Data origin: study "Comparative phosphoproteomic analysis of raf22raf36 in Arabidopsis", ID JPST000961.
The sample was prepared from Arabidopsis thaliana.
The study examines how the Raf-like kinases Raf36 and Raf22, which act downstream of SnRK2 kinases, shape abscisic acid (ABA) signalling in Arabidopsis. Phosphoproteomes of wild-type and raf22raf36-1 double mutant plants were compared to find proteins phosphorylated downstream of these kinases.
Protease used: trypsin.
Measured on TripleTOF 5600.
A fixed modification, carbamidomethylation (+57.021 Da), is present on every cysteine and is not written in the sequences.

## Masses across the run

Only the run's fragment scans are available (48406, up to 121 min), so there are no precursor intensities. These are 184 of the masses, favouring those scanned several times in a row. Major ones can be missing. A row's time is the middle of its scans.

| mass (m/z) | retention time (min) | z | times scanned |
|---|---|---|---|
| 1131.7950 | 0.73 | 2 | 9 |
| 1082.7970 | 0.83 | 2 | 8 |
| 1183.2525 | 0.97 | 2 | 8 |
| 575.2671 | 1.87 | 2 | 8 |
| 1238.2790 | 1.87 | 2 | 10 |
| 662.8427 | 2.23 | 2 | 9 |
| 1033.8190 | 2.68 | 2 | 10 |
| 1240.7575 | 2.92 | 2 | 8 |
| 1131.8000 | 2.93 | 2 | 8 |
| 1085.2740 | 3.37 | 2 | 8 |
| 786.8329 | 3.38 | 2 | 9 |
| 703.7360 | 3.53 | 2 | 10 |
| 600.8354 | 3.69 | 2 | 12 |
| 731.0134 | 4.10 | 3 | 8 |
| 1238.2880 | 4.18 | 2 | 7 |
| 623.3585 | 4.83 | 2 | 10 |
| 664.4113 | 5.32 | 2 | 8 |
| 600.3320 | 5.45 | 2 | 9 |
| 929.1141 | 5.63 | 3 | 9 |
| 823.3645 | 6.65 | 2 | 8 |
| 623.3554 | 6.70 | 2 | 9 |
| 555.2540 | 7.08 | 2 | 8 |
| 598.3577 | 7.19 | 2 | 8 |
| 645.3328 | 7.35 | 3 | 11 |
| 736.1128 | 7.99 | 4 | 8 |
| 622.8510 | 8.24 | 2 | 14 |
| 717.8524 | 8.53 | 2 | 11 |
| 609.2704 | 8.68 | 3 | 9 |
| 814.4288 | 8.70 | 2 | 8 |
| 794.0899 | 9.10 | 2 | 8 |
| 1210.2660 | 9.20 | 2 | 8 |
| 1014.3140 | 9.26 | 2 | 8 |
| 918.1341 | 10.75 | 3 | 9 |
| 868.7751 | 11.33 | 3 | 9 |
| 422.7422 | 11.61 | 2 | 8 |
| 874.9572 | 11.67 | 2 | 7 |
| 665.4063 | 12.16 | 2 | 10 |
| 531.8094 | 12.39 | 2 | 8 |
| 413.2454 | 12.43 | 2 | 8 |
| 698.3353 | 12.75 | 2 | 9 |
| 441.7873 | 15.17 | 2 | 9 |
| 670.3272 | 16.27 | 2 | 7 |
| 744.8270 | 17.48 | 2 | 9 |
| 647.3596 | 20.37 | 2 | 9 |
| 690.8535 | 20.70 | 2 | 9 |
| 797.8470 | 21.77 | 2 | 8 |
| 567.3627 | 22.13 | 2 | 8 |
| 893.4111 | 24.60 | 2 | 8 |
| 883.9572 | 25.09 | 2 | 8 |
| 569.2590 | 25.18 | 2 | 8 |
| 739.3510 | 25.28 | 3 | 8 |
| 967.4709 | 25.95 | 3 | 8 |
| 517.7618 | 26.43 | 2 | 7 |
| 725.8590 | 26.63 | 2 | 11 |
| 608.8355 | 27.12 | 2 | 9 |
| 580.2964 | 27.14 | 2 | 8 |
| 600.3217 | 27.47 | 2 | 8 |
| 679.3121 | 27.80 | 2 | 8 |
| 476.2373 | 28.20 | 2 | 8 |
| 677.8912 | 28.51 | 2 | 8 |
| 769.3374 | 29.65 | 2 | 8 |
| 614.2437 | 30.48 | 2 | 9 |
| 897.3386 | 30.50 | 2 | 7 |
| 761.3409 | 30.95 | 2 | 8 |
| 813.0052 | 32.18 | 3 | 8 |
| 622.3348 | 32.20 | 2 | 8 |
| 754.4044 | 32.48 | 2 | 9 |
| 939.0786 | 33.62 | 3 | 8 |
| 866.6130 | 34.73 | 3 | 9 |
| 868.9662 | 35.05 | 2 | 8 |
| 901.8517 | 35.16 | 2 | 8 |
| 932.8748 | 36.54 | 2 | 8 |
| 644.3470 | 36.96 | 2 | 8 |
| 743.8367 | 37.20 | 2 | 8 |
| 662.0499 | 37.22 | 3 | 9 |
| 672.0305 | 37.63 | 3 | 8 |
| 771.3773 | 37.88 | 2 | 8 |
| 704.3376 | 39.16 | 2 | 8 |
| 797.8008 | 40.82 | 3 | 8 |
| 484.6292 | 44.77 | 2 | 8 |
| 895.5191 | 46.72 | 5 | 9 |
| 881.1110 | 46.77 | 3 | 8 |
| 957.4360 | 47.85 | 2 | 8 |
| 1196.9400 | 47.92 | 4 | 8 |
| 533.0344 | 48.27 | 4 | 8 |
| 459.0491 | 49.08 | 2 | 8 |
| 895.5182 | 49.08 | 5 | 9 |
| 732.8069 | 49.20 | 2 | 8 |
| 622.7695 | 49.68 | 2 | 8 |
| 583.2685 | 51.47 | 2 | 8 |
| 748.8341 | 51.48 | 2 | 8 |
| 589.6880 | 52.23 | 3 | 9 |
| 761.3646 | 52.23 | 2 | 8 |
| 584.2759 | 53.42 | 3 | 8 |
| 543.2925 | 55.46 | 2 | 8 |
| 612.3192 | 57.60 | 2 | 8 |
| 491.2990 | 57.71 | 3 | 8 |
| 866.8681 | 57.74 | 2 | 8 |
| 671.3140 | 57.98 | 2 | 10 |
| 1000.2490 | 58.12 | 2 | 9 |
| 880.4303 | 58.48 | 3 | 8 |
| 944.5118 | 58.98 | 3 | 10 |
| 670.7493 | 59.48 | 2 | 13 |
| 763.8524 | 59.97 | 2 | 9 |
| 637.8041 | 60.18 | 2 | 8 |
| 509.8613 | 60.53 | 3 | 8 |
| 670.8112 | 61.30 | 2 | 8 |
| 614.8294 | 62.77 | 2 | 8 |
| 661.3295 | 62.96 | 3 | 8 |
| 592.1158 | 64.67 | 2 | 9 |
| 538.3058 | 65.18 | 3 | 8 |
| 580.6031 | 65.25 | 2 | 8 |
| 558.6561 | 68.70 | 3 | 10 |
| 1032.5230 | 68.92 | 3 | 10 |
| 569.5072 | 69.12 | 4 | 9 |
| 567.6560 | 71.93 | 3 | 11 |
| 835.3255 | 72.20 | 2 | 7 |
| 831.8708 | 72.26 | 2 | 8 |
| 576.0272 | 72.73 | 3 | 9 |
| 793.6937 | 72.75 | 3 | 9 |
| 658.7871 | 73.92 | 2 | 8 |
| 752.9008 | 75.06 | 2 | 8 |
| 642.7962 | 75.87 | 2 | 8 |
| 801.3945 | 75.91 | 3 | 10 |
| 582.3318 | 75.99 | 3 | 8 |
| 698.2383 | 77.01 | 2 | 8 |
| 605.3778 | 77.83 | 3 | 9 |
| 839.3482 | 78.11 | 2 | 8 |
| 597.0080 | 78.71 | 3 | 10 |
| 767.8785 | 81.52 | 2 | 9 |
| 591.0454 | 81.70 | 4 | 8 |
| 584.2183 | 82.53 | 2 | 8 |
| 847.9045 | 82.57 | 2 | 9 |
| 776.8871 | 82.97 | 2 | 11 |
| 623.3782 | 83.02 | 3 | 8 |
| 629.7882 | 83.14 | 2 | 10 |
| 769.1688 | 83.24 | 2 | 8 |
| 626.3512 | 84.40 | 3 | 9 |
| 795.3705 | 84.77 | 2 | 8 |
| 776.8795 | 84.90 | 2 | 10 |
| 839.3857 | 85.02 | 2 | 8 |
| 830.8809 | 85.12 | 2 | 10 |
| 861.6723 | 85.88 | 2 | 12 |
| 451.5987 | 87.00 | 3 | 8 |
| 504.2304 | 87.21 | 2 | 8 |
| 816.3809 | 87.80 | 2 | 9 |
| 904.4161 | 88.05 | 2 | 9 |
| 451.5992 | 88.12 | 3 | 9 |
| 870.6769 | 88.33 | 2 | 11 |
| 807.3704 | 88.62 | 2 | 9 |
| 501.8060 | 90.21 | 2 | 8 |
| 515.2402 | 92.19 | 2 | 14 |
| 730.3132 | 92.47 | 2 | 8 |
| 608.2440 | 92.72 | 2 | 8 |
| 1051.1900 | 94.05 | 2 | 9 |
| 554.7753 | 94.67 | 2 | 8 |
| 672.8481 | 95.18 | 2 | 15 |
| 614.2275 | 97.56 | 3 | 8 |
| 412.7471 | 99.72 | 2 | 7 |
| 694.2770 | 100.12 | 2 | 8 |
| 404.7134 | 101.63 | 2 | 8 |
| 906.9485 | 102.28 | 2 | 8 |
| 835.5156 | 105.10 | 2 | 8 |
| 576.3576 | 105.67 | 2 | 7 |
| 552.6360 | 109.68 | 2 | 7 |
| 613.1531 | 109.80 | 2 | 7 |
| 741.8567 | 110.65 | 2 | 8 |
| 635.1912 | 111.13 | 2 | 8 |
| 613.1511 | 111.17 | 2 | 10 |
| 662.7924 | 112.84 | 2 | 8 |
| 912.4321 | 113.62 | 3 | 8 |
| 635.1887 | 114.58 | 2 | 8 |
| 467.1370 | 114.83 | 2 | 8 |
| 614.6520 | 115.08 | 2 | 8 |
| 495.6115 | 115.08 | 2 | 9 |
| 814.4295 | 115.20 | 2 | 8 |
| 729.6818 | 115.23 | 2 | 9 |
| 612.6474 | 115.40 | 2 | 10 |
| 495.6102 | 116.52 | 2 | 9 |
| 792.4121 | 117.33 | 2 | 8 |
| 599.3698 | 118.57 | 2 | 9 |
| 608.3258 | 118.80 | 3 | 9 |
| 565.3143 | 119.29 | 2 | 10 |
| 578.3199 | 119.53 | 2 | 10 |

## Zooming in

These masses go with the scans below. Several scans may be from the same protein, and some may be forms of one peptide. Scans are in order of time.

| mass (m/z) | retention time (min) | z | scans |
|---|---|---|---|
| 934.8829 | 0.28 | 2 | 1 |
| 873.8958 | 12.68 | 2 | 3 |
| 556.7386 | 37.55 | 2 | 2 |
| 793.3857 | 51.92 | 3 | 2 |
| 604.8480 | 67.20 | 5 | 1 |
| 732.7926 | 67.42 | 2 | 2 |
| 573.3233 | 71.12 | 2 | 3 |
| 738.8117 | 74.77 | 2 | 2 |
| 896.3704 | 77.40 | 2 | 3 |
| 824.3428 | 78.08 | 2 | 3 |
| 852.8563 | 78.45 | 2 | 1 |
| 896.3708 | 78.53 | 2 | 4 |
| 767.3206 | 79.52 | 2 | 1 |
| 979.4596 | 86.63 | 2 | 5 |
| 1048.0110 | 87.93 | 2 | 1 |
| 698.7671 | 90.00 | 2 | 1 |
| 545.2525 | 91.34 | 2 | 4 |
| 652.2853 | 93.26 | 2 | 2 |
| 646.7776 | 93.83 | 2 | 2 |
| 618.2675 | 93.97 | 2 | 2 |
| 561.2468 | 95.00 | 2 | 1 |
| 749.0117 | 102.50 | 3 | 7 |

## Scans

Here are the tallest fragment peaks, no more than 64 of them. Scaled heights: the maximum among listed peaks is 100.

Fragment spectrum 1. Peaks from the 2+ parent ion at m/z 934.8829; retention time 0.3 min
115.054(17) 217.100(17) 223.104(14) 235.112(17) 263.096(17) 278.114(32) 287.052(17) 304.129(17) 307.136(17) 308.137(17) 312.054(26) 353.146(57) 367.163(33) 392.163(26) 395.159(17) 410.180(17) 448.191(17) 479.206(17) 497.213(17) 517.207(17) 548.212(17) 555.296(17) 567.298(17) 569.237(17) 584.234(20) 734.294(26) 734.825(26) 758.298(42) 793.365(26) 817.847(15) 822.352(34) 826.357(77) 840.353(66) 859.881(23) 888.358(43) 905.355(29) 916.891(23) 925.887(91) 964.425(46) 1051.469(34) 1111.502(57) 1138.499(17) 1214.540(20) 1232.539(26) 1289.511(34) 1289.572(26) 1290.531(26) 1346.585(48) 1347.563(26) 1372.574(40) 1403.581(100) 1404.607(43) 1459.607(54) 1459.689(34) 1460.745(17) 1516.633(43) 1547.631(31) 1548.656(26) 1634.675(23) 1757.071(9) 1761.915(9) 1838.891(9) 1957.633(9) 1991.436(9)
Peptide call: FSSSGGGGGGGRFSSSSGYGGG [0.90]
From: Keratin, type I cytoskeletal 9 (KRT9, P35527, Homo sapiens) (or a close relative), a common contaminant
Identified fragments:
| m/z | ion |
|---|---|
| 353.146 | y4 |
| 584.234 | y7 +SSG |
| 758.298 | y9 +SS |
| 905.355 | y10 +F |
| 1232.539 | y14 |
| 1289.572 | y15 +G |
| 1346.585 | y16 +G |
| 1403.581 | y17 +G |
| 1547.631 | y19 +SG |
| 1634.675 | y20 +S |
| 817.847 | y20(2+) |
| 235.112 | b2 +FS |
| 964.425 | b12 |
| 1111.502 | b13 +F |
| 1372.574 | b16 +SSS |
| 1459.607 | b17 +S |
| 1516.633 | b18 +G |
| 840.353 | b19(2+) +Y |
| 1214.540 | y14-H2O |
| 217.100 | b2-H2O |
| 304.129 | b3-H2O |
| 448.191 | b5-H2O |
| 888.358 | b21-H2O(2+) |
| 925.887 | p-H2O(2+) |
| 278.114 | int GYG |
| 395.159 | int SSGY |

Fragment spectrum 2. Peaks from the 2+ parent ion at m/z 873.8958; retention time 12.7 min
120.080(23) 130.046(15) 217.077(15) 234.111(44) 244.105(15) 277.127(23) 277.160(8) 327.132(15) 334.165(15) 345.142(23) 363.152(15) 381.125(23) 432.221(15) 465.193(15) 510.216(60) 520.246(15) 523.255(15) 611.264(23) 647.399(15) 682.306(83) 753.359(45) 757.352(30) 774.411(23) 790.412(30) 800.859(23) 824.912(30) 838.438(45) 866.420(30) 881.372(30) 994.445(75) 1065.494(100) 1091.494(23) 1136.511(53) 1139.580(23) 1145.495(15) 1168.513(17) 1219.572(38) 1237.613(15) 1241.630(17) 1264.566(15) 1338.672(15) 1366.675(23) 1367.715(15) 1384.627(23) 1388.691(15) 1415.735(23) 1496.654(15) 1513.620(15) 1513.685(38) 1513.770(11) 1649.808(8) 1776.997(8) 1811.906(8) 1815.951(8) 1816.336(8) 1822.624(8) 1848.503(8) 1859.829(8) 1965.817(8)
Peptide call: GRS(+79.97)PAFNALAATFESQ [0.99]
From: Villin-4 (VLN4, O65570)
Identified fragments:
| m/z | ion |
|---|---|
| 234.111 | y2 +SQ |
| 363.152 | y3 +E |
| 510.216 | y4 +F |
| 611.264 | y5 +T |
| 682.306 | y6 +A |
| 866.420 | y8 +LA |
| 1366.675 | y13 |
| 381.125 | b3 +GRS(+79.97) |
| 881.372 | b8 |
| 994.445 | b9 +L |
| 1065.494 | b10 +A |
| 1136.511 | b11 +A |
| 1384.627 | b13 +TF |
| 1513.685 | b14 +E |
| 757.352 | b14(2+) |
| 800.859 | b15(2+) +S |
| 345.142 | y3-H2O |
| 1139.580 | b12-H3PO4 |
| 1219.572 | b12-H2O |
| 1496.654 | b14-NH3 |
| 824.912 | p-H3PO4(2+) |
| 120.080 | immonium F |

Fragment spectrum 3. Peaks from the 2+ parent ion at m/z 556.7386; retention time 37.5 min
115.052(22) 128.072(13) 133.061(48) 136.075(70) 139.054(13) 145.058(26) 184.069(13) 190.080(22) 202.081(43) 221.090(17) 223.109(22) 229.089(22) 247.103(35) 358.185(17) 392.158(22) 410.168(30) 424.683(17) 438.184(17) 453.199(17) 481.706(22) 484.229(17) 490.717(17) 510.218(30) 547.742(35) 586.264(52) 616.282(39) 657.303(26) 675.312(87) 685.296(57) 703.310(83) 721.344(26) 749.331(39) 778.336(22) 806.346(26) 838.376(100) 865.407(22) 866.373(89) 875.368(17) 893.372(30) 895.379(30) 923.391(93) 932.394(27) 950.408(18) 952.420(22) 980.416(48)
Peptide call: GSRGGSGGSYGGGG [0.99]
From: Keratin, type I cytoskeletal 9 (KRT9, P35527, Homo sapiens) (or a close relative), a common contaminant
Identified fragments:
| m/z | ion |
|---|---|
| 133.061 | y2 +GG |
| 190.080 | y3 +G |
| 247.103 | y4 +G |
| 410.168 | y5 +Y |
| 145.058 | b2 +GS |
| 358.185 | b4 +RG |
| 616.282 | b8 |
| 703.310 | b9 +S |
| 866.373 | b10 +Y |
| 923.391 | b11 +G |
| 980.416 | b12 +G |
| 490.717 | b12(2+) |
| 950.408 | y12-H2O |
| 484.229 | b6-H2O |
| 685.296 | b9-H2O |
| 424.683 | b10-H2O(2+) |
| 453.199 | b11-H2O(2+) |
| 481.706 | b12-H2O(2+) |
| 510.218 | b13-H2O(2+) |
| 675.312 | a9 |
| 838.376 | a10 |
| 952.420 | a12 |
| 547.742 | p-H2O(2+) |
| 202.081 | int GGS |
| 221.090 | int YG |
| 136.075 | immonium Y |

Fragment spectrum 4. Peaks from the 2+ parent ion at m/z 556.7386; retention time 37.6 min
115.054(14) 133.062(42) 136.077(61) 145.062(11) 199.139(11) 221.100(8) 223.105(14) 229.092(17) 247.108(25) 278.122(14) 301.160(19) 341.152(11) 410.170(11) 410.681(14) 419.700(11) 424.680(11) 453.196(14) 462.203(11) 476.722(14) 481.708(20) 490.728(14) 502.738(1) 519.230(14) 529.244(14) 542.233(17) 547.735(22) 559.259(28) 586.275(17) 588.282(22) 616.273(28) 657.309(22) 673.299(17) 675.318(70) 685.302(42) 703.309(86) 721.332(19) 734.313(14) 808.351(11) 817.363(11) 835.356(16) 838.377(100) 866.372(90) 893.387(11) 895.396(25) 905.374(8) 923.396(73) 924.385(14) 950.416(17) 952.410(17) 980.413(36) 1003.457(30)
Same precursor as scan 3 and at about the same time. Recurring here: that scan's b8, b9, b10, b11, b12, y2, y4 and y5.
Peptide call: GSRGGSGGSYGGGG [0.99]
From: Keratin, type I cytoskeletal 9 (KRT9, P35527, Homo sapiens) (or a close relative), a common contaminant
Identified fragments:
| m/z | ion |
|---|---|
| 133.062 | y2 +GG |
| 247.108 | y4 +GG |
| 410.170 | y5 +Y |
| 145.062 | b2 +GS |
| 301.160 | b3 +R |
| 559.259 | b7 |
| 616.273 | b8 +G |
| 703.309 | b9 +S |
| 866.372 | b10 +Y |
| 923.396 | b11 +G |
| 462.203 | b11(2+) |
| 980.413 | b12 +G |
| 519.230 | b13(2+) +G |
| 229.092 | y4-H2O |
| 950.416 | y12-H2O |
| 341.152 | b4-NH3 |
| 542.233 | b7-NH3 |
| 685.302 | b9-H2O |
| 424.680 | b10-H2O(2+) |
| 905.374 | b11-H2O |
| 453.196 | b11-H2O(2+) |
| 481.708 | b12-H2O(2+) |
| 588.282 | a8 |
| 675.318 | a9 |
| 838.377 | a10 |
| 547.735 | p-H2O(2+) |
| 136.077 | immonium Y |

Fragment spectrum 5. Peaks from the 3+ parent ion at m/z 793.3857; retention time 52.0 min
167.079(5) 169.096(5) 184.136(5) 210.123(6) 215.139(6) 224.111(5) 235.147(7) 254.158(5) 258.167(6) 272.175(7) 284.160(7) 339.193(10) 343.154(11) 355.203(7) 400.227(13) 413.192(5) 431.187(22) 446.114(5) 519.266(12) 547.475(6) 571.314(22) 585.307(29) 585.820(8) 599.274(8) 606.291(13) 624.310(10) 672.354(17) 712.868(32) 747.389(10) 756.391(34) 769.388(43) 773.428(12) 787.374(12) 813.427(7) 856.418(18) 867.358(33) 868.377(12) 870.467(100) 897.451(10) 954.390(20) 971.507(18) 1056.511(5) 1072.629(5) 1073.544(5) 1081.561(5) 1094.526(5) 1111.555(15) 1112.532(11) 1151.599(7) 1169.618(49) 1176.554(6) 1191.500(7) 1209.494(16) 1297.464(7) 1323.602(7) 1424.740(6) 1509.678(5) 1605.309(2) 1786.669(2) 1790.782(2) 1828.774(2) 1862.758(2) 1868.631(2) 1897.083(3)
Peptide call: S(+79.97)LTM(+15.99)PAAVSPGTPTTPTTPTTPR [0.70]; alternatively SLT(+79.97)M(+15.99)PAAVSPGTPTTPTTPTTPR [0.20]
The site of the modification is ambiguous.
From: Dormancy-associated protein 1 (DRM1, B9DGG8)
Identified fragments for the leading candidate:
| m/z | ion |
|---|---|
| 272.175 | y2 +PR |
| 571.314 | y5 +PTT |
| 672.354 | y6 +T |
| 773.428 | y7 +T |
| 870.467 | y8 +P |
| 971.507 | y9 +T |
| 1169.618 | y11 +PT |
| 585.307 | y11(2+) |
| 1424.740 | y14 +PGT |
| 712.868 | y14(2+) |
| 756.391 | y15(2+) +S |
| 867.358 | b8 |
| 954.390 | b9 +S |
| 1209.494 | b12 +PGT |
| 254.158 | y2-H2O |
| 355.203 | y3-H2O |
| 1151.599 | y11-H2O |
| 747.389 | y15-H2O(2+) |
| 284.160 | b3-H3PO4 |
| 431.187 | b4-H3PO4 |
| 599.274 | b6-H3PO4 |
| 769.388 | b8-H3PO4 |
| 856.418 | b9-H3PO4 |
| 1111.555 | b12-H3PO4 |
| 1191.500 | b12-H2O |
| 787.374 | p-H2O(3+) |
| 169.096 | int PA |
| 215.139 | int LT |

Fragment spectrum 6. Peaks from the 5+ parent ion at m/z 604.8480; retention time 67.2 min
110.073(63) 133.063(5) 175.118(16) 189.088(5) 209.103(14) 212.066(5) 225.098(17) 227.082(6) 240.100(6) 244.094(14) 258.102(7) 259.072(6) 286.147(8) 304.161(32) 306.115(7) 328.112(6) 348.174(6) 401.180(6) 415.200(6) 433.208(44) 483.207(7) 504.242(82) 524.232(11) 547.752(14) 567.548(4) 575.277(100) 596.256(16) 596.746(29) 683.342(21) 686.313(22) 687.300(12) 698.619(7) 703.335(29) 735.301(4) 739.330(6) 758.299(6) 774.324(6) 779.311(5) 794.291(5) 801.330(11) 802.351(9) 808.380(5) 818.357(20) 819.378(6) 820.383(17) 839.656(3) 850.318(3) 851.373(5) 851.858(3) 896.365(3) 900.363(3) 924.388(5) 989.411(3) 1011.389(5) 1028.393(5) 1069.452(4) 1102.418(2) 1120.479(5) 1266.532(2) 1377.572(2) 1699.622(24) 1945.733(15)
Peptide call: HSEENQS(+79.97)PHHHANNVM(+15.99)EQDQAAEER [0.98]
From: AT-rich interactive domain-containing protein 3 (ARID3, Q940Y3)
Identified fragments:
| m/z | ion |
|---|---|
| 175.118 | y1 +R |
| 304.161 | y2 +E |
| 433.208 | y3 +E |
| 504.242 | y4 +A |
| 575.277 | y5 +A |
| 703.335 | y6 +Q |
| 818.357 | y7 +D |
| 225.098 | b2 +HS |
| 1699.622 | b14 |
| 850.318 | b14(2+) |
| 1945.733 | b16 +VM(+15.99) |
| 839.656 | b21(3+) |
| 286.147 | y2-H2O |
| 686.313 | y6-NH3 |
| 801.330 | y7-NH3 |
| 924.388 | b16-H3PO4(2+) |
| 209.103 | int HA |
| 244.094 | int EN |
| 110.073 | immonium H |

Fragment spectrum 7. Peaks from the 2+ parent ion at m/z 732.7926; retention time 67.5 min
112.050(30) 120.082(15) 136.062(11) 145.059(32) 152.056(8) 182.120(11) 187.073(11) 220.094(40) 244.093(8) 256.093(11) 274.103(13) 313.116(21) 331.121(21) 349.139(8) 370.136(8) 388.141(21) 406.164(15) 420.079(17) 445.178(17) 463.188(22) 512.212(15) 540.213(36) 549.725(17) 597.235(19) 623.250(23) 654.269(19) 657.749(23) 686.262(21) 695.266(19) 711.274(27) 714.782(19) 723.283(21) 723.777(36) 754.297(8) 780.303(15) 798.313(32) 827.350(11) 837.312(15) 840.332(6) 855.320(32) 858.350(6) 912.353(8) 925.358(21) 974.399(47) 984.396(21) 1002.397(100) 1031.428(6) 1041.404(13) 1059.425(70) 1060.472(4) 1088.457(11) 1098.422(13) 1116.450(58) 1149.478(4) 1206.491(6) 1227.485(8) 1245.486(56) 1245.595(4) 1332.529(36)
Peptide call: GGSGGSHGGGSGFGGESGG [0.99]
From: Keratin, type I cytoskeletal 9 (KRT9, P35527, Homo sapiens) (or a close relative), a common contaminant
Identified fragments:
| m/z | ion |
|---|---|
| 220.094 | y3 +SGG |
| 349.139 | y4 +E |
| 406.164 | y5 +G |
| 754.297 | y9 |
| 925.358 | y12 +GGG |
| 1149.478 | y14 +SH |
| 1206.491 | y15 +G |
| 540.213 | b7 |
| 597.235 | b8 +G |
| 654.269 | b9 +G |
| 711.274 | b10 +G |
| 798.313 | b11 +S |
| 855.320 | b12 +G |
| 1002.397 | b13 +F |
| 1059.425 | b14 +G |
| 1116.450 | b15 +G |
| 1245.486 | b16 +E |
| 623.250 | b16(2+) |
| 1332.529 | b17 +S |
| 695.266 | b18(2+) +G |
| 331.121 | y4-H2O |
| 388.141 | y5-H2O |
| 780.303 | b11-H2O |
| 837.312 | b12-H2O |
| 984.396 | b13-H2O |
| 1041.404 | b14-H2O |
| 1098.422 | b15-H2O |
| 549.725 | b15-H2O(2+) |
| 1227.485 | b16-H2O |
| 657.749 | b17-H2O(2+) |
| 686.262 | b18-H2O(2+) |
| 1031.428 | a14 |
| 1088.457 | a15 |
| 723.777 | p-H2O(2+) |
| 187.073 | int GE |
| 244.093 | int GGE |
| 256.093 | int GES-H2O |
| 274.103 | int GES |
| 120.082 | immonium F |

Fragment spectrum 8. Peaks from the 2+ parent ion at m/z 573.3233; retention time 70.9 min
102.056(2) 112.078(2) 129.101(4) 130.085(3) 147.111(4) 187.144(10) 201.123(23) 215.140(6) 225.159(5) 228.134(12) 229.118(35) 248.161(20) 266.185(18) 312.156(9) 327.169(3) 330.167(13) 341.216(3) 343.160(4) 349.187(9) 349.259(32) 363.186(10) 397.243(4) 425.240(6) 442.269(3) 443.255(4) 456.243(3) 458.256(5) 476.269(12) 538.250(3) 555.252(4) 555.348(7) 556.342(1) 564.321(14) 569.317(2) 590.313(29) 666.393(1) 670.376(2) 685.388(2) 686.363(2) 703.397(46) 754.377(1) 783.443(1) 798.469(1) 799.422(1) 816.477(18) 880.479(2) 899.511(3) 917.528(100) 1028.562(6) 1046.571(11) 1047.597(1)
Peptide call: VETLLNLDTK [0.99]
From: Glutamine synthetase, chloroplastic/mitochondrial (GLN2, Q43127)
Identified fragments:
| m/z | ion |
|---|---|
| 147.111 | y1 +K |
| 248.161 | y2 +T |
| 363.186 | y3 +D |
| 476.269 | y4 +L |
| 590.313 | y5 +N |
| 703.397 | y6 +L |
| 816.477 | y7 +L |
| 917.528 | y8 +T |
| 1046.571 | y9 +E |
| 229.118 | b2 +VE |
| 330.167 | b3 +T |
| 443.255 | b4 +L |
| 556.342 | b5 +L |
| 670.376 | b6 +N |
| 129.101 | y1-H2O |
| 130.085 | y1-NH3 |
| 458.256 | y4-H2O |
| 685.388 | y6-H2O |
| 686.363 | y6-NH3 |
| 798.469 | y7-H2O |
| 899.511 | y8-H2O |
| 1028.562 | y9-H2O |
| 312.156 | b3-H2O |
| 425.240 | b4-H2O |
| 880.479 | b8-H2O |
| 201.123 | a2 |
| 564.321 | p-H2O(2+) |
| 187.144 | int TL-CO |
| 215.140 | int TL |
| 228.134 | int LN |
| 341.216 | int LLN |
| 343.160 | int NLD |
| 456.243 | int LNLD |
| 102.056 | immonium E |

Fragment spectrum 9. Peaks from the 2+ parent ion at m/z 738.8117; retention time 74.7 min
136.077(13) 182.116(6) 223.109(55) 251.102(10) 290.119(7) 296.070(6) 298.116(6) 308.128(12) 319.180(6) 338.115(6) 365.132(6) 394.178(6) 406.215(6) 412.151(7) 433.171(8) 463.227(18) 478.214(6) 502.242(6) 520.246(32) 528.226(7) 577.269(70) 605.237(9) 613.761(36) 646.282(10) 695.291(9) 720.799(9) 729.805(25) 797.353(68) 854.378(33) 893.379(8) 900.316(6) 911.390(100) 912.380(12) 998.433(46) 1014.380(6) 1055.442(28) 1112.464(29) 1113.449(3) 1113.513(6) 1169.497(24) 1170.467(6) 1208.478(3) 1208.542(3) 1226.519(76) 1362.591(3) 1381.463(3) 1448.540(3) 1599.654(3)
Peptide call: SYGGGGSGGGYGGGSGSR [0.99]
From: Keratin, type I cytoskeletal 9 (KRT9, P35527, Homo sapiens) (or a close relative), a common contaminant
Identified fragments:
| m/z | ion |
|---|---|
| 463.227 | y5 |
| 520.246 | y6 +G |
| 577.269 | y7 +G |
| 797.353 | y9 +GY |
| 854.378 | y10 +G |
| 911.390 | y11 +G |
| 998.433 | y12 +S |
| 1055.442 | y13 +G |
| 528.226 | y13(2+) |
| 1112.464 | y14 +G |
| 1169.497 | y15 +G |
| 1226.519 | y16 +G |
| 613.761 | y16(2+) |
| 695.291 | y17(2+) +Y |
| 251.102 | b2 +SY |
| 308.128 | b3 +G |
| 1014.380 | b13 |
| 502.242 | y6-H2O |
| 893.379 | y11-H2O |
| 605.237 | b8-H2O |
| 223.109 | a2 |
| 729.805 | p-H2O(2+) |
| 136.077 | immonium Y |

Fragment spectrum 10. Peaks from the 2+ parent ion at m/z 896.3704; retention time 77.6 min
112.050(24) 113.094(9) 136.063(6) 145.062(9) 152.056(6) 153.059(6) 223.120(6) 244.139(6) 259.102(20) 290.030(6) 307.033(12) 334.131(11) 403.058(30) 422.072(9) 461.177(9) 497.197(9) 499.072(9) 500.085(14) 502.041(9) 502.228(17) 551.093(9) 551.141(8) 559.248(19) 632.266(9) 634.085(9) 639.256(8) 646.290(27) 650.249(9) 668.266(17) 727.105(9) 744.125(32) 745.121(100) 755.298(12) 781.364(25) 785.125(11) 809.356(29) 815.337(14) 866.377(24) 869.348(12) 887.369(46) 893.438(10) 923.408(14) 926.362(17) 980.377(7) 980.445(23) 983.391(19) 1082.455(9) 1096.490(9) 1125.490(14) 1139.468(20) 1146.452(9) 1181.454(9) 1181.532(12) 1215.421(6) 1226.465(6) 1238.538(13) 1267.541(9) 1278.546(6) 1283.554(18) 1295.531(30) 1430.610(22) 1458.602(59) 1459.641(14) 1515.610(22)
Against scan 3, this peptide measures about 679.26 Da heavier. The peaks in common include scan 3's b2, b10 and b11. Moved by the same mass: that scan's b8 to 1295.531 (b17 here), y3 to 869.348 (y12 here), y4 to 926.362 (y13 here).
Peptide call: GSRGGSGGSYGGGGSGGGYGGGS [0.90]
From: Keratin, type I cytoskeletal 9 (KRT9, P35527, Homo sapiens) (or a close relative), a common contaminant
Identified fragments:
| m/z | ion |
|---|---|
| 497.197 | y6 |
| 755.298 | y10 |
| 869.348 | y12 +GG |
| 926.362 | y13 +G |
| 145.062 | b2 +GS |
| 502.228 | b6 |
| 559.248 | b7 +G |
| 866.377 | b10 +GSY |
| 923.408 | b11 +G |
| 1238.538 | b16 |
| 1295.531 | b17 +G |
| 1515.610 | b19 +GY |
| 815.337 | b21(2+) +GG |
| 259.102 | y4-H2O |
| 639.256 | b17-H2O(2+) |
| 668.266 | b18-NH3(2+) |
| 1267.541 | a17 |
| 887.369 | p-H2O(2+) |

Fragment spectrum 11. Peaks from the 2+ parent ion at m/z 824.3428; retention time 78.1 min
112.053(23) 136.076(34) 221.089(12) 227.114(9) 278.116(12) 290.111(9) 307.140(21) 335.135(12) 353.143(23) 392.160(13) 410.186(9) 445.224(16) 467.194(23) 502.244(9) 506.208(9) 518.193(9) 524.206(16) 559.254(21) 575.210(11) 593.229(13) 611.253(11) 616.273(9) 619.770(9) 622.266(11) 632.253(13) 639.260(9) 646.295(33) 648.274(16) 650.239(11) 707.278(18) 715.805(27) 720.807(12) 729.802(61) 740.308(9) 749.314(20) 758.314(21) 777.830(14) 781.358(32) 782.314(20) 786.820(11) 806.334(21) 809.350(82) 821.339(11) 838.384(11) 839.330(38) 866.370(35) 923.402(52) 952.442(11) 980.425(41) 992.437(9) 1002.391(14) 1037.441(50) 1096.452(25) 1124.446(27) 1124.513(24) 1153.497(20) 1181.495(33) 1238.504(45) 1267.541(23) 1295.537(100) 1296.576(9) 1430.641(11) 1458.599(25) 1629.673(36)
Compared with scan 10, this peptide measures about 144.06 Da lighter. The peaks in common include scan 10's b7, b10, b11 and b17. Shifted by that mass: scan 10's y6 to 353.143 (y4 here), y10 to 611.253 (y8 here), y13 to 782.314 (y11 here).
Peptide call: GSRGGSGGSYGGGGSGGGYGG [0.95]
From: Keratin, type I cytoskeletal 9 (KRT9, P35527, Homo sapiens) (or a close relative), a common contaminant
Identified fragments:
| m/z | ion |
|---|---|
| 353.143 | y4 |
| 467.194 | y6 +GG |
| 611.253 | y8 +GS |
| 782.314 | y11 +GGG |
| 502.244 | b6 |
| 559.254 | b7 +G |
| 616.273 | b8 +G |
| 866.370 | b10 +SY |
| 923.402 | b11 +G |
| 980.425 | b12 +G |
| 1037.441 | b13 +G |
| 1181.495 | b15 +GS |
| 1238.504 | b16 +G |
| 619.770 | b16(2+) |
| 1295.537 | b17 +G |
| 648.274 | b17(2+) |
| 758.314 | b19(2+) +GY |
| 786.820 | b20(2+) +G |
| 278.116 | y3-H2O |
| 335.135 | y4-H2O |
| 593.229 | y8-H2O |
| 707.278 | y10-H2O |
| 639.260 | b17-H2O(2+) |
| 749.314 | b19-H2O(2+) |
| 777.830 | b20-H2O(2+) |
| 838.384 | a10 |
| 1153.497 | a15 |
| 1267.541 | a17 |
| 136.076 | immonium Y |

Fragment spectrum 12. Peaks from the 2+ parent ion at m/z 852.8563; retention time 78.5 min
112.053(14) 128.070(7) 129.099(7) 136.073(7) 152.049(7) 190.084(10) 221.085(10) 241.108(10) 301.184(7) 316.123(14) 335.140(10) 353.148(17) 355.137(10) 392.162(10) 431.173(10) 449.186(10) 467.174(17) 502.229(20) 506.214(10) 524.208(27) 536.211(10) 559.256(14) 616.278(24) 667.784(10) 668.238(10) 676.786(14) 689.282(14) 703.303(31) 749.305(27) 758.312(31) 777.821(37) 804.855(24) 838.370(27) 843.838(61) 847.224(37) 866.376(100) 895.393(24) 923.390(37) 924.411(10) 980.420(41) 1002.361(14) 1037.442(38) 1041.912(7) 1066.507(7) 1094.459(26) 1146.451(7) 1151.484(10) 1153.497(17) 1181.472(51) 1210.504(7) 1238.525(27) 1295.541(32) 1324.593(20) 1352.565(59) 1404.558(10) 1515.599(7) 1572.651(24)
Compared with scan 11, the neutral mass is about 57.03 Da heavier. The peaks in common include scan 11's b10, b11, b12, b13, b15, b16, b17 and b19(2+). Moved by the same mass, divided by the ion's charge: scan 11's b17(2+) to 676.786 (b18(2+) here), y6 to 524.208 (y7 here).
Peptide call: GSRGGSGGSYGGGGSGGGYGGG [0.99]
From: Keratin, type I cytoskeletal 9 (KRT9, P35527, Homo sapiens) (or a close relative), a common contaminant
Identified fragments:
| m/z | ion |
|---|---|
| 190.084 | y3 +GGG |
| 353.148 | y4 +Y |
| 524.208 | y7 +GGG |
| 1146.451 | y15 |
| 1404.558 | y19 |
| 502.229 | b6 |
| 559.256 | b7 +G |
| 616.278 | b8 +G |
| 703.303 | b9 +S |
| 866.376 | b10 +Y |
| 923.390 | b11 +G |
| 980.420 | b12 +G |
| 1037.442 | b13 +G |
| 1094.459 | b14 +G |
| 1181.472 | b15 +S |
| 1238.525 | b16 +G |
| 1295.541 | b17 +G |
| 1352.565 | b18 +G |
| 676.786 | b18(2+) |
| 1515.599 | b19 +Y |
| 758.312 | b19(2+) |
| 1572.651 | b20 +G |
| 667.784 | b18-H2O(2+) |
| 749.305 | b19-H2O(2+) |
| 777.821 | b20-H2O(2+) |
| 1153.497 | a15 |
| 843.838 | p-H2O(2+) |
| 136.073 | immonium Y |

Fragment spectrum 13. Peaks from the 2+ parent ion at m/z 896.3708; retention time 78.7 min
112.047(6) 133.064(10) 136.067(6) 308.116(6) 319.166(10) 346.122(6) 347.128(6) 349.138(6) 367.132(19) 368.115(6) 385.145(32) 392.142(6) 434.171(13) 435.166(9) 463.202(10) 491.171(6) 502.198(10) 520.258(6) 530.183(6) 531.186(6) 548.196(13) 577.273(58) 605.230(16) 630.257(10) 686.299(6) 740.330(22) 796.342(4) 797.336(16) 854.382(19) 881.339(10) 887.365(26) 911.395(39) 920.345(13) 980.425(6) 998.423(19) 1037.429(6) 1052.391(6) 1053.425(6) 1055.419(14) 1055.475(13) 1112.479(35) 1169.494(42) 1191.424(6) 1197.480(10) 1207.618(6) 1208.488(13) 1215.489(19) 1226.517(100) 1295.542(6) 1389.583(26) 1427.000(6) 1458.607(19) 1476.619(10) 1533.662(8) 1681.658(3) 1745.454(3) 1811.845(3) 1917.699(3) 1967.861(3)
Compared with scan 9, the neutral mass is about 315.12 Da heavier. Recurring here: scan 9's y6, y7, y10, y11, y12, y14, y15 and y16.
Peptide call: GGSGGSYGGGGSGGGYGGGSGSR [0.99]
From: Keratin, type I cytoskeletal 9 (KRT9, P35527, Homo sapiens) (or a close relative), a common contaminant
Identified fragments:
| m/z | ion |
|---|---|
| 520.258 | y6 |
| 577.273 | y7 +G |
| 740.330 | y8 +Y |
| 854.382 | y10 +GG |
| 911.395 | y11 +G |
| 998.423 | y12 +S |
| 1112.479 | y14 +GG |
| 1169.494 | y15 +G |
| 1226.517 | y16 +G |
| 1389.583 | y17 +Y |
| 1476.619 | y18 +S |
| 881.339 | b12 |
| 1052.391 | b15 +GGG |
| 1215.489 | b16 +Y |
| 980.425 | y12-H2O |
| 1037.429 | y13-H2O |
| 1208.488 | y16-H2O |
| 686.299 | y17-H2O(2+) |
| 1458.607 | y18-H2O |
| 385.145 | b6-H2O |
| 605.230 | b8-H2O |
| 920.345 | b13-H2O |
| 887.365 | p-H2O(2+) |

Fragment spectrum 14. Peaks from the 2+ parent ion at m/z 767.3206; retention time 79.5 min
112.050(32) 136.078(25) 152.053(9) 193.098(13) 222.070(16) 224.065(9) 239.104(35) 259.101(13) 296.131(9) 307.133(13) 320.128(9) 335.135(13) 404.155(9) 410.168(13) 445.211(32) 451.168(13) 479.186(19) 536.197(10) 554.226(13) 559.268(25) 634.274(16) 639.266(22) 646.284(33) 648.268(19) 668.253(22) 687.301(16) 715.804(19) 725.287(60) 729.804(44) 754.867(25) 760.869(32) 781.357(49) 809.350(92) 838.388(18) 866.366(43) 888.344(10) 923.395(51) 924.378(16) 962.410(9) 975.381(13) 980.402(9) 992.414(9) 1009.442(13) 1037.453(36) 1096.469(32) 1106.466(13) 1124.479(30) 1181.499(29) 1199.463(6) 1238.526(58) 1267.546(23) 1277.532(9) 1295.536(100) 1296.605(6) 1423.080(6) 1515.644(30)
Relative to scan 11, the neutral mass is about 114.04 Da lighter. The peaks in common include scan 11's b7, b10, b11, b13, b15, b16, b17 and b17(2+). Moved by the same mass: scan 11's y4 to 239.104 (y2 here).
Peptide call: GSRGGSGGSYGGGGSGGGY [0.80]; alternatively GSRGGSGGSYGGGSGGGGY [0.05]
These differ by one swap of neighbours.
From: Keratin, type I cytoskeletal 9 (KRT9, P35527, Homo sapiens) (or a close relative), a common contaminant, if the peptide is right
Identified fragments for the leading candidate:
| m/z | ion |
|---|---|
| 239.104 | y2 +GY |
| 554.226 | y7 |
| 668.253 | y9 +GG |
| 975.381 | y12 +GSY |
| 559.268 | b7 |
| 866.366 | b10 +GSY |
| 923.395 | b11 +G |
| 980.402 | b12 +G |
| 1037.453 | b13 +G |
| 1181.499 | b15 +GS |
| 1238.526 | b16 +G |
| 1295.536 | b17 +G |
| 648.268 | b17(2+) |
| 335.135 | y4-H2O |
| 479.186 | y6-H2O |
| 729.804 | y18-H2O(2+) |
| 962.410 | b12-H2O |
| 1277.532 | b17-H2O |
| 639.266 | b17-H2O(2+) |
| 1009.442 | a13 |
| 1267.546 | a17 |
| 136.078 | immonium Y |

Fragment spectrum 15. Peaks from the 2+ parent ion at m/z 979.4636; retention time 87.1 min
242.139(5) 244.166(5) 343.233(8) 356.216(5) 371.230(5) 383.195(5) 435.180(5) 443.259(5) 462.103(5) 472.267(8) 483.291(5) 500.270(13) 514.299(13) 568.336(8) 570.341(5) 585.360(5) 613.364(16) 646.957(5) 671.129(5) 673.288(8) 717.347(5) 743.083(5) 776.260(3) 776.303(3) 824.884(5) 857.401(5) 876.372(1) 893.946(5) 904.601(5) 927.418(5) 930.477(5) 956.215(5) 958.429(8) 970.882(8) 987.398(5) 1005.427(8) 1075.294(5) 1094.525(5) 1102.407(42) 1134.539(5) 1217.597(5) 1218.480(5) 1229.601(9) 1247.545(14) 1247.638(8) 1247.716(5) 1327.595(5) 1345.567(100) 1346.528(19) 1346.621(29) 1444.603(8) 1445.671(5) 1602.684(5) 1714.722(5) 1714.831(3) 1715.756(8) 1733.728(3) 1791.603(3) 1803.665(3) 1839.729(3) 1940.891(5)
Peptide call: LELSAVPSSY(+79.97)SSGQLDPK [0.60]; alternatively LELSAVPSSYSS(+79.97)GQLDPK [0.10]; alternatively LELSAVPSSYS(+79.97)SGQLDPK [0.10]
The site of the modification is ambiguous.
From: glucose-6-phosphate 1-epimerase (At5g57330, A0A178UC08), if the peptide is right
Identified fragments for the leading candidate:
| m/z | ion |
|---|---|
| 244.166 | y2 +PK |
| 472.267 | y4 +LD |
| 1345.567 | y12 |
| 673.288 | y12(2+) |
| 1602.684 | y15 +SAV |
| 1715.756 | y16 +L |
| 356.216 | b3 +LEL |
| 443.259 | b4 +S |
| 613.364 | b6 +AV |
| 585.360 | a6 |
| 930.477 | p-H3PO4(2+) |
| 371.230 | int LSAV |

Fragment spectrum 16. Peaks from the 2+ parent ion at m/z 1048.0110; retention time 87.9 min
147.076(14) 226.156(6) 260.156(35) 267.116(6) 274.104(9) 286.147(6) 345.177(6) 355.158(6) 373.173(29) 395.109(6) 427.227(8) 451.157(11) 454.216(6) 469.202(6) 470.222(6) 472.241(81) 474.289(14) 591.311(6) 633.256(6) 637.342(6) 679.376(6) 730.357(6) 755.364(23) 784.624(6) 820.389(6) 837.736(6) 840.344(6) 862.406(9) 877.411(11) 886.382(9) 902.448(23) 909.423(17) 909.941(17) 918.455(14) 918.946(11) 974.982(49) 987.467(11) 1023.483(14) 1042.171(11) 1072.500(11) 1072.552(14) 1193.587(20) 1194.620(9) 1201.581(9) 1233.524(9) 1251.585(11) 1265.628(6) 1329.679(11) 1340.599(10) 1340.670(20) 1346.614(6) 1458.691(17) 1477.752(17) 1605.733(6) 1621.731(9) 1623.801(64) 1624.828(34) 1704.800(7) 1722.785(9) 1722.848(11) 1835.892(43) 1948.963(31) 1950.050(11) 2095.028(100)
Peptide call: VSGEVPWFGIEQEYTLLQ [0.90]
From: Glutamine synthetase, chloroplastic/mitochondrial (GLN2, Q43127)
Identified fragments:
| m/z | ion |
|---|---|
| 147.076 | y1 +Q |
| 260.156 | y2 +L |
| 474.289 | y4 +TL |
| 1023.483 | y8 |
| 1193.587 | y10 +GI |
| 1340.670 | y11 +F |
| 1623.801 | y13 +PW |
| 1722.848 | y14 +V |
| 373.173 | b4 |
| 472.241 | b5 +V |
| 755.364 | b7 +PW |
| 902.448 | b8 +F |
| 1072.552 | b10 +GI |
| 1201.581 | b11 +E |
| 1458.691 | b13 +QE |
| 1621.731 | b14 +Y |
| 1722.785 | b15 +T |
| 1835.892 | b16 +L |
| 1948.963 | b17 +L |
| 355.158 | b4-H2O |
| 1704.800 | b15-H2O |
| 345.177 | a4 |
| 2095.028 | p |
| 274.104 | int SGE |
| 730.357 | int PWFGIE |

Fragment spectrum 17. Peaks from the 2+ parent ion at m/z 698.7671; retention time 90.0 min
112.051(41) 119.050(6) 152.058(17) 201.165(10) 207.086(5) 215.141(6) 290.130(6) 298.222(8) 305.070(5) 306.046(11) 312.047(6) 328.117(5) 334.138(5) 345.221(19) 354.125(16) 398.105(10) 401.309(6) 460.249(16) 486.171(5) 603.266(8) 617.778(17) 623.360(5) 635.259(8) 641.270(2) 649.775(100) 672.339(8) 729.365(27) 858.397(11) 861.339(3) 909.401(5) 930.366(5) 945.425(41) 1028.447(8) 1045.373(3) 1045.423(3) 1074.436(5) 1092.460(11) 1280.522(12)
Peptide call: S(+79.97)HM(+15.99)SEGPDDLGR [0.99]
From: Regulator of Vps4 activity in the MVB pathway protein (ISTL4, F4JNM2)
Identified fragments:
| m/z | ion |
|---|---|
| 345.221 | y3 +LGR |
| 460.249 | y4 +D |
| 672.339 | y6 +PD |
| 729.365 | y7 +G |
| 858.397 | y8 +E |
| 945.425 | y9 +S |
| 1092.460 | y10 +M(+15.99) |
| 305.070 | b2 +S(+79.97)H |
| 1074.436 | y10-H2O |
| 207.086 | b2-H3PO4 |
| 354.125 | b3-H3PO4 |
| 649.775 | p-H3PO4(2+) |

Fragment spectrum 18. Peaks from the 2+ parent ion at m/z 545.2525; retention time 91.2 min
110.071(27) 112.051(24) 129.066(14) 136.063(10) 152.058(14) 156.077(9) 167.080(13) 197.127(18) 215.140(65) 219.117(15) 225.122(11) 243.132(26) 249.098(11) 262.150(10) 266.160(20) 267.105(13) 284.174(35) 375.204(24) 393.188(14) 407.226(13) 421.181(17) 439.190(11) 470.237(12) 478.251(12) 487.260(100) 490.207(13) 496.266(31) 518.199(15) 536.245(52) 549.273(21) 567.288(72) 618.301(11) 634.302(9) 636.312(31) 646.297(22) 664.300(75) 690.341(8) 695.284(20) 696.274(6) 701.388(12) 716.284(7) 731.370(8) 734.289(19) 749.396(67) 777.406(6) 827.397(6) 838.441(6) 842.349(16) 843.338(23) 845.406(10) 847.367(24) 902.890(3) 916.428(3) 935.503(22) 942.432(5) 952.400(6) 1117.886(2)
Peptide call: EIIS(+79.97)PGEHK [0.98]
From: AT-rich interactive domain-containing protein 3 (ARID3, Q940Y3)
Identified fragments:
| m/z | ion |
|---|---|
| 284.174 | y2 +HK |
| 470.237 | y4 +GE |
| 567.288 | y5 +P |
| 734.289 | y6 +S(+79.97) |
| 847.367 | y7 +I |
| 243.132 | b2 +EI |
| 266.160 | y2-H2O |
| 549.273 | y5-H2O |
| 636.312 | y6-H3PO4 |
| 716.284 | y6-H2O |
| 749.396 | y7-H3PO4 |
| 375.204 | y7-H3PO4(2+) |
| 942.432 | y8-H2O |
| 225.122 | b2-H2O |
| 845.406 | b8-H3PO4 |
| 215.140 | a2 |
| 496.266 | p-H3PO4(2+) |
| 536.245 | p-H2O(2+) |
| 421.181 | int PGEH |
| 110.071 | immonium H |

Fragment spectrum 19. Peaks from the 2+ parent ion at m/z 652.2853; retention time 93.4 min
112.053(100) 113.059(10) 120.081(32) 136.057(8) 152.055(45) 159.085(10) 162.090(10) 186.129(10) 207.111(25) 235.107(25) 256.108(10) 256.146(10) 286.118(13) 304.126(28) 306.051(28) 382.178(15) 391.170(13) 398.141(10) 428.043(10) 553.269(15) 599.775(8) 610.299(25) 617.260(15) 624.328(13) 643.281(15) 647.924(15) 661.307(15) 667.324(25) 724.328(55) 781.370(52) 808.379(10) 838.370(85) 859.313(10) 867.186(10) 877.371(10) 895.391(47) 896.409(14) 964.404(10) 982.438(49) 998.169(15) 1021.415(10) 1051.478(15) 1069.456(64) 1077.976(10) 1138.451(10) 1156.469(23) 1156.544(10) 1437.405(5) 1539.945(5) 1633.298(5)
Against scan 1, this peptide measures about 565.20 Da lighter. Shared peaks include scan 1's b2. Moved by the same mass: that scan's y17 to 838.370 (y10 here), y19 to 982.438 (y12 here), y20 to 1069.456 (y13 here).
Peptide call: FSSSGGGGGGGRFSS [0.99]
From: Keratin, type I cytoskeletal 9 (KRT9, P35527, Homo sapiens) (or a close relative), a common contaminant
Identified fragments:
| m/z | ion |
|---|---|
| 553.269 | y5 |
| 610.299 | y6 +G |
| 667.324 | y7 +G |
| 724.328 | y8 +G |
| 781.370 | y9 +G |
| 838.370 | y10 +G |
| 895.391 | y11 +G |
| 982.438 | y12 +S |
| 1069.456 | y13 +S |
| 235.107 | b2 +FS |
| 599.775 | b14(2+) |
| 382.178 | y9-H2O(2+) |
| 304.126 | b3-H2O |
| 207.111 | a2 |
| 643.281 | p-H2O(2+) |
| 120.081 | immonium F |

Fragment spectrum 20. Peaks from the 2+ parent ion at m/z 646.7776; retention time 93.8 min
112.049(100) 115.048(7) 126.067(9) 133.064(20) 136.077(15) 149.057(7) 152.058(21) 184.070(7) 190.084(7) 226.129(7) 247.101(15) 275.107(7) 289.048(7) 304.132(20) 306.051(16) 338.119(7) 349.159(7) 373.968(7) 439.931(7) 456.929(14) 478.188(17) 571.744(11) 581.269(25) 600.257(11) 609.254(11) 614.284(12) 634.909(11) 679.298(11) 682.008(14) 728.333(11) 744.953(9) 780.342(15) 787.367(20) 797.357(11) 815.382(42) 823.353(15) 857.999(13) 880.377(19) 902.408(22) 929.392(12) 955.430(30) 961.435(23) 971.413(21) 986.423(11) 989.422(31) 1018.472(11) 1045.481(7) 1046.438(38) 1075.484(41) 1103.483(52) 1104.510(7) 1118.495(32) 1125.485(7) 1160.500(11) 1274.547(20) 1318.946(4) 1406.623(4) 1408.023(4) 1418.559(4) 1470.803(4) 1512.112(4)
Peptide call: SSYSRFSSSGGGGG [0.99]
From: Keratin, type I cytoskeletal 9 (KRT9, P35527, Homo sapiens) (or a close relative), a common contaminant
Identified fragments:
| m/z | ion |
|---|---|
| 190.084 | y3 +GGG |
| 247.101 | y4 +G |
| 478.188 | y7 +SSG |
| 955.430 | y11 |
| 1118.495 | y12 +Y |
| 581.269 | b5 |
| 728.333 | b6 +F |
| 815.382 | b7 +S |
| 902.408 | b8 +S |
| 989.422 | b9 +S |
| 1046.438 | b10 +G |
| 1103.483 | b11 +G |
| 1160.500 | b12 +G |
| 609.254 | b13(2+) +G |
| 797.357 | b7-H2O |
| 971.413 | b9-H2O |
| 571.744 | b12-H2O(2+) |
| 600.257 | b13-H2O(2+) |
| 961.435 | a9 |
| 1075.484 | a11 |
| 136.077 | immonium Y |

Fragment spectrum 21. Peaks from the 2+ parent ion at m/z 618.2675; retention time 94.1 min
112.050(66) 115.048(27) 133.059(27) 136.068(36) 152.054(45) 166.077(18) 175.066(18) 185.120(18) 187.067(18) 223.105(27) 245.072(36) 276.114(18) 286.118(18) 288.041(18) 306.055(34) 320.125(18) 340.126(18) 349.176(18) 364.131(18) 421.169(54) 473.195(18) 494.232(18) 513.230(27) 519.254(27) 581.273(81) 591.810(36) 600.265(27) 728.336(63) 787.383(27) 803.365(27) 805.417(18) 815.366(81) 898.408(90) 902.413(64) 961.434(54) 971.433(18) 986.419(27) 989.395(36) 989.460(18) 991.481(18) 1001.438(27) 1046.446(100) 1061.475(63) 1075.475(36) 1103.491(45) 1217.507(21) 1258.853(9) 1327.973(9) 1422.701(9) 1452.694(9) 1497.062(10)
Compared with scan 20, this peptide measures about 57.02 Da lighter. The peaks in common include scan 20's b5, b6, b7, b8, b10 and b11. Moved by the same mass: that scan's y3 to 133.059 (y2 here), y7 to 421.169 (y6 here), y11 to 898.408 (y10 here), y12 to 1061.475 (y11 here).
Peptide call: SSYSRFSSSGGGG [0.99]
From: Keratin, type I cytoskeletal 9 (KRT9, P35527, Homo sapiens) (or a close relative), a common contaminant
Identified fragments:
| m/z | ion |
|---|---|
| 133.059 | y2 +GG |
| 421.169 | y6 |
| 898.408 | y10 |
| 1061.475 | y11 +Y |
| 581.273 | b5 |
| 728.336 | b6 +F |
| 815.366 | b7 +S |
| 902.413 | b8 +S |
| 1046.446 | b10 +SG |
| 1103.491 | b11 +G |
| 320.125 | b3-H2O |
| 971.433 | b9-H2O |
| 787.383 | a7 |

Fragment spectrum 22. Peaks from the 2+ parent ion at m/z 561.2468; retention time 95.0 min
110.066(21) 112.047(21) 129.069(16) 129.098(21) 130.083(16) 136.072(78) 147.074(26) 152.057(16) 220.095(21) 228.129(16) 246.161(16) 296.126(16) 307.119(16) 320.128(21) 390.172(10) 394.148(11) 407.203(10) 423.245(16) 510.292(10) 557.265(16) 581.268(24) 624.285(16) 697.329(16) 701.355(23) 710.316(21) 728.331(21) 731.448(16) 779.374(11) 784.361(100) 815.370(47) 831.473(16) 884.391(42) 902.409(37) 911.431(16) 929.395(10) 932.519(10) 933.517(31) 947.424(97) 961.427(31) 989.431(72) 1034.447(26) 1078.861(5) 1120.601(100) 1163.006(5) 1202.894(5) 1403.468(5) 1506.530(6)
Against scan 21, the neutral mass is about 114.04 Da lighter. The peaks in common include that scan's b5, b6, b7 and b8. Shifted by that mass: that scan's b11 to 989.431 (b9 here), y6 to 307.119 (y4 here), y10 to 784.361 (y8 here), y11 to 947.424 (y9 here).
Peptide call: SSYSRFSSSGG [0.99]
From: Keratin, type I cytoskeletal 9 (KRT9, P35527, Homo sapiens) (or a close relative), a common contaminant
Identified fragments:
| m/z | ion |
|---|---|
| 220.095 | y3 +SGG |
| 307.119 | y4 +S |
| 697.329 | y7 +RFS |
| 784.361 | y8 +S |
| 947.424 | y9 +Y |
| 1034.447 | y10 +S |
| 581.268 | b5 |
| 728.331 | b6 +F |
| 815.370 | b7 +S |
| 902.409 | b8 +S |
| 989.431 | b9 +S |
| 929.395 | y9-H2O |
| 320.128 | b3-H2O |
| 710.316 | b6-H2O |
| 884.391 | b8-H2O |
| 147.074 | a2 |
| 407.203 | int YSR |

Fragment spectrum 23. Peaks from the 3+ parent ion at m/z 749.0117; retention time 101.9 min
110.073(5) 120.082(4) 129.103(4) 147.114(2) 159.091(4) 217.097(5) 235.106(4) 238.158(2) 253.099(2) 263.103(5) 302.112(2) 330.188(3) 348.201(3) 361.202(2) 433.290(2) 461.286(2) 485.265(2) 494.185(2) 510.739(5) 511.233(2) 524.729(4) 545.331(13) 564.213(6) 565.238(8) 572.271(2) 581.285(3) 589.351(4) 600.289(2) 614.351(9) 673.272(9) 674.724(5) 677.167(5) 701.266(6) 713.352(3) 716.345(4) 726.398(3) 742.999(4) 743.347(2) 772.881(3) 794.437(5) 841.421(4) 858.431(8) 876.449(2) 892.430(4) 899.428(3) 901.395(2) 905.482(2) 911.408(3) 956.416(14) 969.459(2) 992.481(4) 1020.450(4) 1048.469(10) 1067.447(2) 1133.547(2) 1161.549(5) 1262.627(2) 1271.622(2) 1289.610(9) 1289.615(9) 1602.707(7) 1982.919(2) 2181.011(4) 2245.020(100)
Peptide call: FDWDHPLHLQPM(+15.99)S(+79.97)PTTVK [0.99]
From: UDP-glucose 6-dehydrogenase 2 (UGD2, Q9LIA8) (or a close relative)
Identified fragments:
| m/z | ion |
|---|---|
| 147.114 | y1 +K |
| 545.331 | y5 |
| 956.416 | y8 +PM(+15.99)S(+79.97) |
| 772.881 | y13(2+) |
| 841.421 | y14(2+) +H |
| 1982.919 | y16 +WD |
| 263.103 | b2 +FD |
| 564.213 | b4 +WD |
| 701.266 | b5 +H |
| 911.408 | b7 +PL |
| 1048.469 | b8 +H |
| 524.729 | b8(2+) |
| 1161.549 | b9 +L |
| 581.285 | b9(2+) |
| 1289.610 | b10 +Q |
| 129.103 | y1-H2O |
| 614.351 | y6-H3PO4 |
| 858.431 | y8-H3PO4 |
| 1067.447 | y9-NH3 |
| 572.271 | b9-H2O(2+) |
| 1602.707 | b13-H3PO4 |
| 235.106 | a2 |
| 673.272 | a5 |
| 716.345 | p-H3PO4(3+) |
| 742.999 | p-H2O(3+) |
| 743.347 | p-NH3(3+) |
| 2245.020 | p |
| 461.286 | int PLHL |
| 485.265 | int HPLH |
| 589.351 | int PLHLQ |
| 110.073 | immonium H |
| 120.082 | immonium F |
| 159.091 | immonium W |

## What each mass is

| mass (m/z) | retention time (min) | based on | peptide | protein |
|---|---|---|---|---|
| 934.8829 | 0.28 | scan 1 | FSSSGGGGGGGRFSSSSGYGGG | KRT9 of Homo sapiens (or a close relative), a contaminant |
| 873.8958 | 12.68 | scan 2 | GRS(+79.97)PAFNALAATFESQ | VLN4 |
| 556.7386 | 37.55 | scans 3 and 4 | GSRGGSGGSYGGGG | KRT9 of Homo sapiens (or a close relative), a contaminant |
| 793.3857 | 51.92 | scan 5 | S(+79.97)LTM(+15.99)PAAVSPGTPTTPTTPTTPR (site uncertain) | DRM1 |
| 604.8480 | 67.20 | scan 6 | HSEENQS(+79.97)PHHHANNVM(+15.99)EQDQAAEER | ARID3 |
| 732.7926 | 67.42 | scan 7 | GGSGGSHGGGSGFGGESGG | KRT9 of Homo sapiens (or a close relative), a contaminant |
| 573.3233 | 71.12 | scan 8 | VETLLNLDTK | GLN2 |
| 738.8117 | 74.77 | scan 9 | SYGGGGSGGGYGGGSGSR | KRT9 of Homo sapiens (or a close relative), a contaminant |
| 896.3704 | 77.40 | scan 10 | GSRGGSGGSYGGGGSGGGYGGGS | KRT9 of Homo sapiens (or a close relative), a contaminant |
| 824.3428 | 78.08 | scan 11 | GSRGGSGGSYGGGGSGGGYGG | KRT9 of Homo sapiens (or a close relative), a contaminant |
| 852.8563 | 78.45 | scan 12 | GSRGGSGGSYGGGGSGGGYGGG | KRT9 of Homo sapiens (or a close relative), a contaminant |
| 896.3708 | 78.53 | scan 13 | GGSGGSYGGGGSGGGYGGGSGSR | KRT9 of Homo sapiens (or a close relative), a contaminant |
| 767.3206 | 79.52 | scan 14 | GSRGGSGGSYGGGGSGGGY (uncertain) | KRT9 of Homo sapiens (or a close relative), a contaminant, if the peptide is right |
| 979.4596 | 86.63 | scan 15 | LELSAVPSSY(+79.97)SSGQLDPK (uncertain) | glucose-6-phosphate 1-epimerase (A0A178UC08), if the peptide is right |
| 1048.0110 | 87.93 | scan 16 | VSGEVPWFGIEQEYTLLQ | GLN2 |
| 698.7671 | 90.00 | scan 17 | S(+79.97)HM(+15.99)SEGPDDLGR | ISTL4 |
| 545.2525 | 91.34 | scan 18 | EIIS(+79.97)PGEHK | ARID3 |
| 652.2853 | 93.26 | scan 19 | FSSSGGGGGGGRFSS | KRT9 of Homo sapiens (or a close relative), a contaminant |
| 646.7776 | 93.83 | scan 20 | SSYSRFSSSGGGGG | KRT9 of Homo sapiens (or a close relative), a contaminant |
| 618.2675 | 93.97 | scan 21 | SSYSRFSSSGGGG | KRT9 of Homo sapiens (or a close relative), a contaminant |
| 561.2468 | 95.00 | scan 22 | SSYSRFSSSGG | KRT9 of Homo sapiens (or a close relative), a contaminant |
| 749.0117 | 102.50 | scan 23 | FDWDHPLHLQPM(+15.99)S(+79.97)PTTVK | UGD2 (or a close relative) |

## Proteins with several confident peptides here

- Scans 1, 3, 4, 7, 9, 10, 11, 12, 13, 19, 20, 21 and 22: 12 peptides of Keratin, type I cytoskeletal 9 (KRT9, P35527, Homo sapiens), a common contaminant. These scans cover residues 30-56, 488-513 and 580-598 of its 623 residues. Scan 14 may belong here too.
- Scans 6 and 18: 2 peptides of AT-rich interactive domain-containing protein 3 (ARID3, Q940Y3). These scans cover residues 213-246 of its 786 residues.
- Scans 8 and 16: 2 peptides of Glutamine synthetase, chloroplastic/mitochondrial (GLN2, Q43127). These scans cover residues 62-71 and 177-194 of its 430 residues.